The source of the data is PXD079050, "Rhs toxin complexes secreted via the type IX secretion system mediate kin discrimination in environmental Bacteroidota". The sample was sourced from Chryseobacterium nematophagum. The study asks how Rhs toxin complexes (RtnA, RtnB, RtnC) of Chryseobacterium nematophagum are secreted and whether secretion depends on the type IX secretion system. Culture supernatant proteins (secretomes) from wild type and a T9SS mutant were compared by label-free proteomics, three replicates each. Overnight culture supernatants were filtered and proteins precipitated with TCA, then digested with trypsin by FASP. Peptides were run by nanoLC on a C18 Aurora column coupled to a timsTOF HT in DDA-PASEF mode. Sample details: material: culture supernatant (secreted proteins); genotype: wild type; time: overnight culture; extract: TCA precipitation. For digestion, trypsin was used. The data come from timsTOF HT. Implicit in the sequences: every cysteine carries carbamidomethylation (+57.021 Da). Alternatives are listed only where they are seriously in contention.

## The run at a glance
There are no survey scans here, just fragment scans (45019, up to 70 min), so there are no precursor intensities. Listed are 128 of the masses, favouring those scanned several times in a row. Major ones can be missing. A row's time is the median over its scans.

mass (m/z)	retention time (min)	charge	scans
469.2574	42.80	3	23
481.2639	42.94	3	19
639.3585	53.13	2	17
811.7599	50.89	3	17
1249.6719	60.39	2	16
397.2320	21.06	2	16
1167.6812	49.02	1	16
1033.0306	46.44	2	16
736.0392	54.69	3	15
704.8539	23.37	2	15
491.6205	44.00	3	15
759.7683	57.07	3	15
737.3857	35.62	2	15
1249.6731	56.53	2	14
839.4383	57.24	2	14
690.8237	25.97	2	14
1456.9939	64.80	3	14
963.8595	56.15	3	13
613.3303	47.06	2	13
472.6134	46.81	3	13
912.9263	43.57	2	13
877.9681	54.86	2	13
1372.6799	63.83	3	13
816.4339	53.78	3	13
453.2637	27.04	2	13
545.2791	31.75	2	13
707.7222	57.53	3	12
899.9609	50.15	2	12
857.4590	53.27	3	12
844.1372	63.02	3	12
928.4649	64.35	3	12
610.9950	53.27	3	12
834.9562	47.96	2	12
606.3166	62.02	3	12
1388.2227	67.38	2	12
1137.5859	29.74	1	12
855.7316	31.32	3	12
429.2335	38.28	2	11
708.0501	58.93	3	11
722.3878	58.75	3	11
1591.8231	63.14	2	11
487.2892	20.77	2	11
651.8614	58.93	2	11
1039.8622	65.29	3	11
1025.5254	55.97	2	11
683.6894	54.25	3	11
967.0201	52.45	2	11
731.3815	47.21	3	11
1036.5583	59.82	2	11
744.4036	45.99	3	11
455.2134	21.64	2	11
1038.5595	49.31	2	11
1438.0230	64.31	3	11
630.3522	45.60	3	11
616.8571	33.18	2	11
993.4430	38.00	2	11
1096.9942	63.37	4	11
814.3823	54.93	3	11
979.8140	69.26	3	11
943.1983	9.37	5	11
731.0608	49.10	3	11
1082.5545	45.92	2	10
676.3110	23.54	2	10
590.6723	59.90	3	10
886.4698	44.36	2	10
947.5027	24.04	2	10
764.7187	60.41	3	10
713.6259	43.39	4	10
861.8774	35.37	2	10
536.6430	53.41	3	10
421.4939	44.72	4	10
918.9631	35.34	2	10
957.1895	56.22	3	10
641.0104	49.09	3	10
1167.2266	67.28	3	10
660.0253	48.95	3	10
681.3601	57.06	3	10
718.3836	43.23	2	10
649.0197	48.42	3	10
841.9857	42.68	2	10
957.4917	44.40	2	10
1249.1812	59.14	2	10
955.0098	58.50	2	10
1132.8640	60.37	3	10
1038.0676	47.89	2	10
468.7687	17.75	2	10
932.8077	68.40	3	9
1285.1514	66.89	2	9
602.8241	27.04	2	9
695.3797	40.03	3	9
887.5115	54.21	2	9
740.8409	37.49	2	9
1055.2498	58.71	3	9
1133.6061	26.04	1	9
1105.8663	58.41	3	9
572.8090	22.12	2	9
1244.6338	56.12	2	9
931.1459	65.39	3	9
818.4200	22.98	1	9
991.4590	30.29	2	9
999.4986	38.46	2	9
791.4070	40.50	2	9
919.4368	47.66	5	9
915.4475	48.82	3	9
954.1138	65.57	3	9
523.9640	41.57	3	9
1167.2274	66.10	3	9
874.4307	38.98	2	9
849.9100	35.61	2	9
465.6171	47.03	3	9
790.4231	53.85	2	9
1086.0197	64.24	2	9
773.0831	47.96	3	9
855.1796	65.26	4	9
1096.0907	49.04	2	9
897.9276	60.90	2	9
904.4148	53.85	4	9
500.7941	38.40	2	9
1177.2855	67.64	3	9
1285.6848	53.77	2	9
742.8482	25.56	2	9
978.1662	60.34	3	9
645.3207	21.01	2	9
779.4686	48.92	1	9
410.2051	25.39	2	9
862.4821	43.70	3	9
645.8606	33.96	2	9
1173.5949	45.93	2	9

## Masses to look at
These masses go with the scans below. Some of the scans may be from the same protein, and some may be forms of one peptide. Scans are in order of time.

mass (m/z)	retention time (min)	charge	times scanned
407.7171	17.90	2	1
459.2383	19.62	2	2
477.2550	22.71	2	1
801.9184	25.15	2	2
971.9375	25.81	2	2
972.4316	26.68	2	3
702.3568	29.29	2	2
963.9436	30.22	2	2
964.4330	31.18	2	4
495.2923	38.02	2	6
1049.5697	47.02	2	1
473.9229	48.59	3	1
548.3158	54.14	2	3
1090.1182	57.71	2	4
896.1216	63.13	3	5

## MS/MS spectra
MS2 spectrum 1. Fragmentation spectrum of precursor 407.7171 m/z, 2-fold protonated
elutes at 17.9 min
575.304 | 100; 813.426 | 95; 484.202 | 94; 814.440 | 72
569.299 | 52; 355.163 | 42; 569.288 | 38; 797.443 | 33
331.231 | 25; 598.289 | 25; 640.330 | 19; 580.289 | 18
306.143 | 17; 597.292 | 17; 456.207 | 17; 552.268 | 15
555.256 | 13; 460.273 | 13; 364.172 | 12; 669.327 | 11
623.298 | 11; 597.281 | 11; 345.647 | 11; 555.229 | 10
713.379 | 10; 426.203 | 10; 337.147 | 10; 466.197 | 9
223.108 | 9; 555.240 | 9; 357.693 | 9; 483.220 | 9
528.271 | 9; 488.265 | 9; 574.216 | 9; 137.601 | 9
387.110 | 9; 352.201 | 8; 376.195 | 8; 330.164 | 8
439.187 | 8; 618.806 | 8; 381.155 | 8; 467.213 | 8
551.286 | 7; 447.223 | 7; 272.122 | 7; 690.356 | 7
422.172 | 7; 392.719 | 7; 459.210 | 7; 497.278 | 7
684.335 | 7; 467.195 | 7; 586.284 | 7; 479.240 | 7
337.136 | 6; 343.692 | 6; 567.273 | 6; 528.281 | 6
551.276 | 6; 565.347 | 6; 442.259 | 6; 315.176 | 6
Interpreted peaks: 331.231 (y3); 460.273 (y4); 575.304 (y5); 352.201 (y6(2+)); 355.163 (b3); 484.202 (b4); 597.292 (b5); 442.259 (y4-H2O); 343.692 (y6-NH3(2+)); 223.108 (b2-NH3); 337.147 (b3-H2O); 466.197 (b4-H2O); 456.207 (a4); 569.288 (a5)
Top hit: [-17.0265]-QKDEIAK [high]

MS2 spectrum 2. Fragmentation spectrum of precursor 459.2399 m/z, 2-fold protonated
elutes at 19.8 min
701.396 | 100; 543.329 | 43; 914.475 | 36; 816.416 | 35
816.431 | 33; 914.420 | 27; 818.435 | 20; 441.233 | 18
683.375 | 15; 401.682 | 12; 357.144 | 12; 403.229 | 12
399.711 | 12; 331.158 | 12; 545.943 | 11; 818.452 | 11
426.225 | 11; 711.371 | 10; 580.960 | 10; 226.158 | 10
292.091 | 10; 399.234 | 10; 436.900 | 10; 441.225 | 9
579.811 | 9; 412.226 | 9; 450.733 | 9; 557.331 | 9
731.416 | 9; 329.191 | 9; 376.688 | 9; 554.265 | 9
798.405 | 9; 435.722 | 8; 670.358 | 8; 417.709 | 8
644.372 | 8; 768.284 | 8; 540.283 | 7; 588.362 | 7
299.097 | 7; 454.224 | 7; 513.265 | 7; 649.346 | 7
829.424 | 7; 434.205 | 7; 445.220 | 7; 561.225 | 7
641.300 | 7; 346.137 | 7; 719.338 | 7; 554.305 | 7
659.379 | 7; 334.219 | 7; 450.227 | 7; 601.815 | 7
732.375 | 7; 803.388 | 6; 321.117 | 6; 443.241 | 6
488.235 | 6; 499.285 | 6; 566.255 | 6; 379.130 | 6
Interpreted peaks: 329.191 (y3); 543.329 (y5); 644.372 (y6); 701.396 (y7); 816.416 (y8); 488.235 (b5); 412.226 (y4-H2O); 683.375 (y7-H2O); 798.405 (y8-H2O); 399.711 (y8-H2O(2+)); 357.144 (b4-H2O); 450.227 (p-H2O(2+)); 450.733 (p-NH3(2+))
Top hit: TDGTLTGPR [high]

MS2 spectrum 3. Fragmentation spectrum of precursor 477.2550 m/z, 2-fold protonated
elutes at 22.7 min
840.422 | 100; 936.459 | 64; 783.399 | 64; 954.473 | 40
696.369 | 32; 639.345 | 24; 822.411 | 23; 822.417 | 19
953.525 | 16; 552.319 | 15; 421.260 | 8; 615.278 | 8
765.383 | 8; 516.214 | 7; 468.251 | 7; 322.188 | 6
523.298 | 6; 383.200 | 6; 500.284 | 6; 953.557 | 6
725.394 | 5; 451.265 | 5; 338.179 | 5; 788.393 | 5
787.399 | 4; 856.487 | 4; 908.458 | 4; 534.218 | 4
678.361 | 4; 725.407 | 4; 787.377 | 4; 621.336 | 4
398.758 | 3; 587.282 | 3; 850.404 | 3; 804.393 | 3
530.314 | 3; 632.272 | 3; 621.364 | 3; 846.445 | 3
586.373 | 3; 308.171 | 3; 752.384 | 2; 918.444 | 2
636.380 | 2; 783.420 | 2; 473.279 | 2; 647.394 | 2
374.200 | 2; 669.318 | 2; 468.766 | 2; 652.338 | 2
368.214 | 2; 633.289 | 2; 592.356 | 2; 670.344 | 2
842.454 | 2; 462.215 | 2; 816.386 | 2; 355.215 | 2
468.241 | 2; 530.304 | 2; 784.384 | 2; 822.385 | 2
Interpreted peaks: 338.179 (y2); 451.265 (y3); 552.319 (y4); 639.345 (y5); 696.369 (y6); 783.399 (y7); 840.422 (y8); 621.336 (y5-H2O); 678.361 (y6-H2O); 765.383 (y7-H2O); 383.200 (y7-H2O(2+)); 822.411 (y8-H2O); 468.251 (p-H2O(2+))
Top hit: LGSGSTIYR [high]

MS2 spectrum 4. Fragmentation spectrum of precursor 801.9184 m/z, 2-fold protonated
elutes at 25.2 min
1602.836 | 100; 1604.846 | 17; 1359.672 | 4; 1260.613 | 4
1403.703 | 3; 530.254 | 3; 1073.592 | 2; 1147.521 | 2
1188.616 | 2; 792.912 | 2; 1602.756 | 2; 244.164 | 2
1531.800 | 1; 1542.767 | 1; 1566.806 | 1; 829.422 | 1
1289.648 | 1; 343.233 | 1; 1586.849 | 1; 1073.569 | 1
Interpreted peaks: 244.164 (y2); 343.233 (y3); 1073.592 (y11); 1188.616 (y12); 1289.648 (y13); 1403.703 (y14); 1531.800 (y15); 530.254 (b5); 1147.521 (b12); 1260.613 (b13); 1359.672 (b14); 792.912 (p-H2O(2+)); 1602.836 (p)
Top hit: AKNTDGSSSEGIIVPK [high]

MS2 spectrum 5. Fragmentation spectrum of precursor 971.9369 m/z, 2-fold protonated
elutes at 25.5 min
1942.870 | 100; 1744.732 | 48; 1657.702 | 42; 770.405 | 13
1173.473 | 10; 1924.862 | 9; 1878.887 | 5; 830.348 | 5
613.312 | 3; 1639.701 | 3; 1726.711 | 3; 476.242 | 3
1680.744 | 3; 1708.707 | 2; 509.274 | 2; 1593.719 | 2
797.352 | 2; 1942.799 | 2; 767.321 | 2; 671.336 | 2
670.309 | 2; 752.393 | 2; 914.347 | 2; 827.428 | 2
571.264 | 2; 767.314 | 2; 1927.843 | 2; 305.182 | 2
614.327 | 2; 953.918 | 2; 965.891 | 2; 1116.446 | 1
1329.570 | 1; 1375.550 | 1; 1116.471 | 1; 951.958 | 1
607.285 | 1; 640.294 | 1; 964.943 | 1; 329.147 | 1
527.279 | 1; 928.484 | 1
Interpreted peaks: 305.182 (y3); 476.242 (y5); 607.285 (y6); 767.321 (y7); 914.347 (y8); 1116.446 (y10); 1173.473 (y11); 1329.570 (y13); 1657.702 (y17); 1744.732 (y18); 527.279 (b6); 671.336 (b8); 770.405 (b9); 827.428 (b10); 928.484 (b11); 1639.701 (y17-H2O); 1680.744 (y18-CH4SO); 1726.711 (y18-H2O); 509.274 (b6-H2O); 752.393 (b9-H2O); 1942.870 (p); 329.147 (internal SPSG)
Top hit: VVSPSGSGVGTTM[+15.9949]CMGNGTK [high]

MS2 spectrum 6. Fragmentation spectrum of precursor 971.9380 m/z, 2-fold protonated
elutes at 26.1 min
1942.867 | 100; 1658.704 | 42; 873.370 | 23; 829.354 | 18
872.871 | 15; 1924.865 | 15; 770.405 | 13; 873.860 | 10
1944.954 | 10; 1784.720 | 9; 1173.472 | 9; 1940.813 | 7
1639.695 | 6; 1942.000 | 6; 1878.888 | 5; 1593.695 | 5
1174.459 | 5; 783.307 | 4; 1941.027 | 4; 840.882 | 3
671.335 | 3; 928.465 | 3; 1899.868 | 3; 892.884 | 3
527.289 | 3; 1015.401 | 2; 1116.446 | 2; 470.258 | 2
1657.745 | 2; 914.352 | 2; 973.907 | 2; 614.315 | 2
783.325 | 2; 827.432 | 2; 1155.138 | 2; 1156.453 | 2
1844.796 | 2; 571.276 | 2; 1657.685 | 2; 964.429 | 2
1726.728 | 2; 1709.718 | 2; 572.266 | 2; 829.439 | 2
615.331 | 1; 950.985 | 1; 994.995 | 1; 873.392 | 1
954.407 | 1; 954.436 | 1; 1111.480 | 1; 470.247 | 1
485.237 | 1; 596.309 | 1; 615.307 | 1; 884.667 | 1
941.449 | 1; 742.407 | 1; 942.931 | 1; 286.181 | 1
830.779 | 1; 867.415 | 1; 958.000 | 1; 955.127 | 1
The same precursor as scan 5. A modification may sit on another residue here, which would move the fragments between the two sites. Shared peaks include scan 5's b8, b9, b10, b11, y8, y10, y11 and y17.
Interpreted peaks: 783.307 (y7); 914.352 (y8); 1015.401 (y9); 1116.446 (y10); 1173.472 (y11); 1657.685 (y17); 829.354 (y17(2+)); 872.871 (y18(2+)); 286.181 (b3); 470.258 (b5); 527.289 (b6); 614.315 (b7); 671.335 (b8); 770.405 (b9); 827.432 (b10); 928.465 (b11); 1156.453 (y11-NH3); 1593.695 (y17-CH4SO); 1639.695 (y17-H2O); 1726.728 (y18-H2O); 596.309 (b7-H2O); 742.407 (a9); 1942.867 (p); 485.237 (internal PSGSGV); 873.370 (y18(2+) 13C)
Top hit: VVSPSGSGVGTTMCM[+15.9949]GNGTK [fairly high]; else VVSPSGSGVGTTM[+15.9949]CMGNGTK [very low]
The peaks do not settle the modification site.

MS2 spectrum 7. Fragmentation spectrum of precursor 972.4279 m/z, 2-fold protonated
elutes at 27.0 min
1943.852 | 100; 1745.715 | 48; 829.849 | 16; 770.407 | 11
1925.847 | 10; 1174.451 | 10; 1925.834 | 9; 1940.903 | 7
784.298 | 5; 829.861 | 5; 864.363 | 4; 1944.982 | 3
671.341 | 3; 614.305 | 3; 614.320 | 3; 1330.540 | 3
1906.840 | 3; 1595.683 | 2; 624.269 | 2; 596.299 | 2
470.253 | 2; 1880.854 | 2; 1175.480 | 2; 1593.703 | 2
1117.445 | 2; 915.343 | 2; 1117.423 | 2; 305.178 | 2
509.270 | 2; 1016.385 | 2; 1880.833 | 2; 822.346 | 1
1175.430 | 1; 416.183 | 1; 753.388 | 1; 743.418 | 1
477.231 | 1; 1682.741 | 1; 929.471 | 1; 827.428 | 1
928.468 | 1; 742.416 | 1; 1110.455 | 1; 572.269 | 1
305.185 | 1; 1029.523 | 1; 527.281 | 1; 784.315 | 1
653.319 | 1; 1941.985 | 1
Against scan 6, the neutral mass is about 0.98 Da heavier. Recurring here: scan 6's b5, b6, b7, b8, b9, b10 and b11. Moved by the same mass: that scan's y7 to 784.298, y8 to 915.343, y9 to 1016.385, y10 to 1117.423, y11 to 1174.451.
Interpreted peaks: 305.185 (y3); 477.231 (y5); 624.269 (y6); 784.298 (y7); 915.343 (y8); 1016.385 (y9); 1117.423 (y10); 1174.451 (y11); 1330.540 (y13); 829.849 (y17(2+)); 1745.715 (y18); 470.253 (b5); 527.281 (b6); 614.320 (b7); 671.341 (b8); 770.407 (b9); 827.428 (b10); 928.468 (b11); 1029.523 (b12); 1110.455 (y11-CH4SO); 864.363 (y18-H2O(2+)); 509.270 (b6-H2O); 596.299 (b7-H2O); 653.319 (b8-H2O); 742.416 (a9); 1943.852 (p); 929.471 (b11 13C)
Top hit: VVSPSGSGVGTTMCM[+15.9949]GN[+0.9840]GTK [fairly high]

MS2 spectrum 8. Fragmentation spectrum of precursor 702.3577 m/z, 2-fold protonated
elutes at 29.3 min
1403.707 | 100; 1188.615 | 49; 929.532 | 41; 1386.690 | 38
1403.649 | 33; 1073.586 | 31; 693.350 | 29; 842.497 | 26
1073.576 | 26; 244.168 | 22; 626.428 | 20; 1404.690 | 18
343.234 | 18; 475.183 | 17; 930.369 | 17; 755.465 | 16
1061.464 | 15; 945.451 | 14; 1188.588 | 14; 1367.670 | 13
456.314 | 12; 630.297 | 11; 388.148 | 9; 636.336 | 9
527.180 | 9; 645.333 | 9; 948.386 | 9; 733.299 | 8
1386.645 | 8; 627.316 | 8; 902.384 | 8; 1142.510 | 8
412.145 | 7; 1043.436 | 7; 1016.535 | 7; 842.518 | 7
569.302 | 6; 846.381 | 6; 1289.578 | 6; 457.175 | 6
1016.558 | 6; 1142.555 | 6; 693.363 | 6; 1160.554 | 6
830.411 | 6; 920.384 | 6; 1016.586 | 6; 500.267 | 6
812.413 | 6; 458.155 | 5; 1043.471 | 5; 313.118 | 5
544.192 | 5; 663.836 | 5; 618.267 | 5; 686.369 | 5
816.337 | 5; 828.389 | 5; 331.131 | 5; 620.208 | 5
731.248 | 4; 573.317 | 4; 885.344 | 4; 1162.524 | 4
Against scan 4, the neutral mass is about 199.12 Da lighter. The peaks in common include that scan's y2, y3, y11 and y12. Moved by the same mass: scan 4's b5 to 331.131 (b3 here), b12 to 948.386 (b10 here), b14 to 1160.554 (b12 here).
Interpreted peaks: 244.168 (y2); 343.234 (y3); 456.314 (y4); 626.428 (y6); 755.465 (y7); 842.497 (y8); 929.532 (y9); 1016.558 (y10); 1073.586 (y11); 1188.615 (y12); 645.333 (y13(2+)); 331.131 (b3); 388.148 (b4); 475.183 (b5); 948.386 (b10); 1061.464 (b11); 1160.554 (b12); 500.267 (y10-NH3(2+)); 636.336 (y13-H2O(2+)); 313.118 (b3-H2O); 457.175 (b5-H2O); 458.155 (b5-NH3); 544.192 (b6-H2O); 930.369 (b10-H2O); 1043.471 (b11-H2O); 1142.555 (b12-H2O); 693.350 (p-H2O(2+)); 1403.707 (p)
Top hit: NTDGSSSEGIIVPK [high]

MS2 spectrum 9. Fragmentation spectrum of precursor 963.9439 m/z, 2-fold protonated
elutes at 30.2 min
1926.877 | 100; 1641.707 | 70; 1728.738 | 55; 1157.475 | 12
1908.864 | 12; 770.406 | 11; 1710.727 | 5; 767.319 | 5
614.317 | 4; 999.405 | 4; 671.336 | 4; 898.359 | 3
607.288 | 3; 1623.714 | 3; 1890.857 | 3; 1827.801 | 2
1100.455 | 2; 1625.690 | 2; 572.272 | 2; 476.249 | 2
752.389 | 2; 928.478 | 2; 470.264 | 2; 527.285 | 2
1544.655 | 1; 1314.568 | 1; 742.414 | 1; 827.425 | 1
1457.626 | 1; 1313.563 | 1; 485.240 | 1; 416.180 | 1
Relative to scan 5, the neutral mass is about 15.99 Da lighter. Recurring here: that scan's b6, b8, b9, b10, b11, y5, y6 and y7. Shifted by that mass: that scan's y8 to 898.359, y10 to 1100.455, y11 to 1157.475, y13 to 1313.563, y17 to 1641.707.
Interpreted peaks: 476.249 (y5); 607.288 (y6); 767.319 (y7); 898.359 (y8); 999.405 (y9); 1100.455 (y10); 1157.475 (y11); 1313.563 (y13); 1457.626 (y15); 1544.655 (y16); 1641.707 (y17); 1728.738 (y18); 1827.801 (y19); 470.264 (b5); 527.285 (b6); 614.317 (b7); 671.336 (b8); 770.406 (b9); 827.425 (b10); 928.478 (b11); 1623.714 (y17-H2O); 1710.727 (y18-H2O); 752.389 (b9-H2O); 742.414 (a9); 1926.877 (p); 485.240 (internal PSGSGV); 1314.568 (y13 13C)
Top hit: VVSPSGSGVGTTMCMGNGTK [high]

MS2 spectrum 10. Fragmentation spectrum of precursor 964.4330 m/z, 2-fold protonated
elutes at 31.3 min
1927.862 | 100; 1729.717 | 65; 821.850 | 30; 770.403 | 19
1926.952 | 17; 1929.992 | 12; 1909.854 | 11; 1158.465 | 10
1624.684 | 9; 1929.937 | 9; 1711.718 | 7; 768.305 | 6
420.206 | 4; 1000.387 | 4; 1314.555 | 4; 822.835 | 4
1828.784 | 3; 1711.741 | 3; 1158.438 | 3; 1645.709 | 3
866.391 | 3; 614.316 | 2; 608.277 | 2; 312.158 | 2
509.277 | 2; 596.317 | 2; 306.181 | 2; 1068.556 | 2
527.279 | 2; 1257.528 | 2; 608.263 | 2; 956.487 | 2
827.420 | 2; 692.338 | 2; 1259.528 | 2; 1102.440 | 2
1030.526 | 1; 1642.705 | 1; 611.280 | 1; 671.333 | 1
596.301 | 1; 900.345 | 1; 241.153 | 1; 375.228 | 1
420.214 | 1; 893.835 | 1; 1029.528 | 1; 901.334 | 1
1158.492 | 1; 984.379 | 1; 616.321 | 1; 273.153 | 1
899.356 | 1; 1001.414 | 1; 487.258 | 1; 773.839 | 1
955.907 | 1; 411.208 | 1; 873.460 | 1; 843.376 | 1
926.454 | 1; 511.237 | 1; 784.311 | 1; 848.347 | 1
Against scan 9, the neutral mass is about 0.98 Da heavier. Shared peaks include scan 9's b6, b7, b8, b9 and b10. Shifted by that mass: scan 9's y6 to 608.277, y7 to 768.305, y8 to 899.356, y9 to 1000.387, y11 to 1158.465.
Interpreted peaks: 420.206 (y4); 608.277 (y6); 768.305 (y7); 899.356 (y8); 1000.387 (y9); 1158.465 (y11); 1257.528 (y12); 1314.555 (y13); 1642.705 (y17); 821.850 (y17(2+)); 1729.717 (y18); 1828.784 (y19); 527.279 (b6); 614.316 (b7); 671.333 (b8); 770.403 (b9); 827.420 (b10); 1029.528 (b12); 1624.684 (y17-H2O); 1711.718 (y18-H2O); 509.277 (b6-H2O); 596.301 (b7-H2O); 955.907 (p-NH3(2+)); 1927.862 (p); 1030.526 (b12 13C)
Top hit: VVSPSGSGVGTTMCMGN[+0.9840]GTK [fairly high]

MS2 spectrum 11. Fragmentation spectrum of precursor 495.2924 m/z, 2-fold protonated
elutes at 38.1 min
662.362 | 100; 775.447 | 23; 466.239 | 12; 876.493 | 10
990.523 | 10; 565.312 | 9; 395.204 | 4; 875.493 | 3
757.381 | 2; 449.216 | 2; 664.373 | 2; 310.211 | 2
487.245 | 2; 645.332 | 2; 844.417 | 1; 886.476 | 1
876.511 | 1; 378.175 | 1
Interpreted peaks: 395.204 (y3); 466.239 (y4); 565.312 (y5); 662.362 (y6); 775.447 (y7); 876.493 (y8); 378.175 (y3-NH3); 449.216 (y4-NH3); 645.332 (y6-NH3); 310.211 (b3-H2O)
Top hit: LTLPVAGYR [high]

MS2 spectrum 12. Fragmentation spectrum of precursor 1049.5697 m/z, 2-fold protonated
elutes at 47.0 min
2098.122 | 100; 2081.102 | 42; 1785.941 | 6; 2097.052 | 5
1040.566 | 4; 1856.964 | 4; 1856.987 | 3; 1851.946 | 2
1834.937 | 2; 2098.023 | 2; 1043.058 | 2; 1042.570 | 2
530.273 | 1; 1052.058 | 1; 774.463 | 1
Interpreted peaks: 1785.941 (y16); 1856.964 (y17); 530.273 (b5-NH3); 1834.937 (b17-H2O); 1040.566 (p-H2O(2+)); 2098.122 (p)
Top hit: QIAPHVTSFIETDVTNVVK [low]

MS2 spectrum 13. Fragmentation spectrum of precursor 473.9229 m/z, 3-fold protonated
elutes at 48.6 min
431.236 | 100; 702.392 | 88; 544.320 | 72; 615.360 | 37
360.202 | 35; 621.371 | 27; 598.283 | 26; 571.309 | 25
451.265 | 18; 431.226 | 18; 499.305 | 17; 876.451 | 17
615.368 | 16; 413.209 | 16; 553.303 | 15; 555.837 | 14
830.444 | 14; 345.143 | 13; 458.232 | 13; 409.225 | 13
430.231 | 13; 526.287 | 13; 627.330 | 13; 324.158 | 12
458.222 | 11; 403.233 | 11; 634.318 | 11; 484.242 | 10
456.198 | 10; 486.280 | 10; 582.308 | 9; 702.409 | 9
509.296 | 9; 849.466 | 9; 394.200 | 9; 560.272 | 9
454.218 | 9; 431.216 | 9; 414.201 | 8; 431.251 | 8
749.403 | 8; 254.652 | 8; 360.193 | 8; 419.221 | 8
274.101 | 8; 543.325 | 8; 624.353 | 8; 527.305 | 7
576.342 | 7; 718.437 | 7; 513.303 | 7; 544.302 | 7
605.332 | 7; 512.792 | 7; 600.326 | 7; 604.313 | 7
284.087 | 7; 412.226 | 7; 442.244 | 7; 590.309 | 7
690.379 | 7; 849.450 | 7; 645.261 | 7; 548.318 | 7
Interpreted peaks: 360.202 (y3); 431.236 (y4); 544.320 (y5); 615.360 (y6); 702.392 (y7); 849.450 (y8); 458.222 (b5); 571.309 (b6); 876.451 (b9); 553.303 (b6-H2O); 430.231 (a5); 274.101 (internal TGD); 345.143 (internal TGDA)
Top hit: LTGDALFSAIAANR [high]

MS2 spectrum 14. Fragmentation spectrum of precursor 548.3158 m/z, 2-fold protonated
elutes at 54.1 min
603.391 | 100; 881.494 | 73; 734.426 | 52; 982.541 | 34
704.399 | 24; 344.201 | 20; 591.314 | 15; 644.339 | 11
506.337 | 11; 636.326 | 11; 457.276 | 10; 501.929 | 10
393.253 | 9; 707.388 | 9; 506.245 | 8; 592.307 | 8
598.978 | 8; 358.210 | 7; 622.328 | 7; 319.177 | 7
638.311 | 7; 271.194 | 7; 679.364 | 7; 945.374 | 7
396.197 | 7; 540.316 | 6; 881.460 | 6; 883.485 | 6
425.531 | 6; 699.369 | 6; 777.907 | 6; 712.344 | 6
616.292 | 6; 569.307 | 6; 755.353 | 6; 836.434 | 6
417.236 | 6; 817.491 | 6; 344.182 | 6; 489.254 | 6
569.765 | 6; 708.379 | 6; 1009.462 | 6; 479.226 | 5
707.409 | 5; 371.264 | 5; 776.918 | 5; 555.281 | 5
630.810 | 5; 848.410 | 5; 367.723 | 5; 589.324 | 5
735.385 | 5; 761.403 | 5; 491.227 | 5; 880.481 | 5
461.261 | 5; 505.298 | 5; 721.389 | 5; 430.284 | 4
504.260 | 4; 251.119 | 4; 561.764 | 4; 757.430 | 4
Interpreted peaks: 393.253 (y3); 506.337 (y4); 603.391 (y5); 734.426 (y6); 367.723 (y6(2+)); 881.494 (y7); 982.541 (y8); 344.201 (b3-H2O); 489.254 (internal FMPI)
Top hit: LTFMPIFVK [high]

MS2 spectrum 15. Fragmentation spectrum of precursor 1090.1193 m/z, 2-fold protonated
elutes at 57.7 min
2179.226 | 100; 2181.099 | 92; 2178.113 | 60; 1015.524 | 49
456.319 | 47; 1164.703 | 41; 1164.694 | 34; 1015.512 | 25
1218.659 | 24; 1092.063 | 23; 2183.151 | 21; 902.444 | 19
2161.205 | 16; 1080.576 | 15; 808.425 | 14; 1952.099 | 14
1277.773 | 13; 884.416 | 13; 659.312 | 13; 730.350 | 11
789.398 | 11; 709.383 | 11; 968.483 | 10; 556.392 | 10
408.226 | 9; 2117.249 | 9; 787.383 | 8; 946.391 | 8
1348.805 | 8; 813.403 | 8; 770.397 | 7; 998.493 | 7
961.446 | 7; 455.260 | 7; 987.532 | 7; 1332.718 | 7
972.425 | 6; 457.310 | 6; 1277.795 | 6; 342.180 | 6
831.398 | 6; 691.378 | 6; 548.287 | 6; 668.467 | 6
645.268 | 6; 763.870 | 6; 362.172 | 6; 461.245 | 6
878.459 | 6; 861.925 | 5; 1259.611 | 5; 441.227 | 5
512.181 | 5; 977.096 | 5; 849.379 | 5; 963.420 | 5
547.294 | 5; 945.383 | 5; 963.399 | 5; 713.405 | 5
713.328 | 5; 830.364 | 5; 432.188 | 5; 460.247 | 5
Interpreted peaks: 456.319 (y4); 668.467 (y6); 1164.694 (y11); 1277.773 (y12); 1348.805 (y13); 1952.099 (y19); 342.180 (b3); 455.260 (b4); 659.312 (b6); 730.350 (b7); 831.398 (b8); 902.444 (b9); 1015.524 (b10); 713.328 (b7-NH3); 813.403 (b8-H2O); 884.416 (b9-H2O); 998.493 (b10-NH3); 987.532 (a10); 432.188 (internal NIGM[+15.9949])
Top hit: NINIGM[+15.9949]ATALPDGNLIVPVIK [high]

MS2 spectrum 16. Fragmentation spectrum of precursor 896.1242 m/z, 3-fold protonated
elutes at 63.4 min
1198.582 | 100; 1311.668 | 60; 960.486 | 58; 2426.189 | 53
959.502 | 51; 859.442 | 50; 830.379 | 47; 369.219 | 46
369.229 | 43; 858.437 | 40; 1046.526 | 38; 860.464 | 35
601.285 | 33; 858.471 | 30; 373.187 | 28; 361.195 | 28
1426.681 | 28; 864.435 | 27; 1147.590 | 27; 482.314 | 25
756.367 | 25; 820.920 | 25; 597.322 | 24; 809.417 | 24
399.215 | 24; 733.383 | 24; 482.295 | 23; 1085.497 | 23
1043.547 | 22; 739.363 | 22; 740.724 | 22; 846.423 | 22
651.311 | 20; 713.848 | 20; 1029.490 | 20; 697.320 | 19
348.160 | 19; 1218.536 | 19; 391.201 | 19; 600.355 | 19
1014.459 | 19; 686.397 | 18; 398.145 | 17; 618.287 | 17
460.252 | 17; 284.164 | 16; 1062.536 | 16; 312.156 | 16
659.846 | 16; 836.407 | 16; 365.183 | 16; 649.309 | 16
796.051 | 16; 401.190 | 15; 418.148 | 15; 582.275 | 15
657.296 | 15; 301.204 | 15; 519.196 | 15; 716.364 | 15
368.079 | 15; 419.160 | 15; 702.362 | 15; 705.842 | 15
Interpreted peaks: 369.229 (y3); 482.314 (y4); 686.397 (y6); 858.437 (y8); 959.502 (y9); 1046.526 (y10); 1147.590 (y11); 618.287 (b7); 830.379 (b9); 1014.459 (b11); 1085.497 (b12); 1198.582 (b13); 1311.668 (b14); 1426.681 (b15); 1029.490 (y10-NH3); 697.320 (b8-H2O)
Top hit: IGMGTASPDPSALLDLTSTGDGFLPPR [high]

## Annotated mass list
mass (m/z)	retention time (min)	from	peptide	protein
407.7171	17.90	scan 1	[-17.0265]-QKDEIAK	Dihydrolipoamide acetyltransferase component of pyruvate dehydrogenase complex (A0A3M7L6W7)
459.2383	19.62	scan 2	TDGTLTGPR	Fibrobacter succinogenes major paralogous domain-containing protein (A0A3M7LAZ6)
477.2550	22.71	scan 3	LGSGSTIYR	Fibrobacter succinogenes major paralogous domain-containing protein (A0A3M7LAZ6)
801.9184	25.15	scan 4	AKNTDGSSSEGIIVPK	Fibrobacter succinogenes major paralogous domain-containing protein (A0A3M7LAZ6)
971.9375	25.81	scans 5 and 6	VVSPSGSGVGTTM[+15.9949]CMGNGTK	Fibrobacter succinogenes major paralogous domain-containing protein (A0A3M7LAZ6)
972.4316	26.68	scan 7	VVSPSGSGVGTTMCM[+15.9949]GN[+0.9840]GTK	Fibrobacter succinogenes major paralogous domain-containing protein (A0A3M7LAZ6)
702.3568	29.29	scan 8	NTDGSSSEGIIVPK	Fibrobacter succinogenes major paralogous domain-containing protein (A0A3M7LAZ6)
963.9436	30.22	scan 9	VVSPSGSGVGTTMCMGNGTK	Fibrobacter succinogenes major paralogous domain-containing protein (A0A3M7LAZ6)
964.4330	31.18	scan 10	VVSPSGSGVGTTMCMGN[+0.9840]GTK	Fibrobacter succinogenes major paralogous domain-containing protein (A0A3M7LAZ6)
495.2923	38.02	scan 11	LTLPVAGYR	Fibrobacter succinogenes major paralogous domain-containing protein (A0A3M7LAZ6)
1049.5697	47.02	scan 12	QIAPHVTSFIETDVTNVVK (uncertain)	Dihydrolipoamide acetyltransferase component of pyruvate dehydrogenase complex (A0A3M7L6W7), if the peptide is right
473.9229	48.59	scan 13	LTGDALFSAIAANR	Fibrobacter succinogenes major paralogous domain-containing protein (A0A3M7LAZ6)
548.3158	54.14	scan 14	LTFMPIFVK	Dihydrolipoamide acetyltransferase component of pyruvate dehydrogenase complex (A0A3M7L6W7)
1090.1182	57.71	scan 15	NINIGM[+15.9949]ATALPDGNLIVPVIK	Dihydrolipoamide acetyltransferase component of pyruvate dehydrogenase complex (A0A3M7L6W7)
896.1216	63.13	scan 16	IGMGTASPDPSALLDLTSTGDGFLPPR	Fibrobacter succinogenes major paralogous domain-containing protein (A0A3M7LAZ6)

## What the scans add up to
- Scans 1, 14 and 15: 3 peptides of Dihydrolipoamide acetyltransferase component of pyruvate dehydrogenase complex (D1632_11965, A0A3M7L6W7). These scans cover residues 63-69, 258-266 and 292-312 of its 435 residues. Scan 12 may belong here too.
- Scans 2, 3, 4, 5, 6, 7, 8, 9, 10, 11, 13 and 16: 8 peptides of Fibrobacter succinogenes major paralogous domain-containing protein (D1632_14015, A0A3M7LAZ6). These scans cover residues 35-64, 110-127, 143-169, 422-441 and 564-572 of its 628 residues.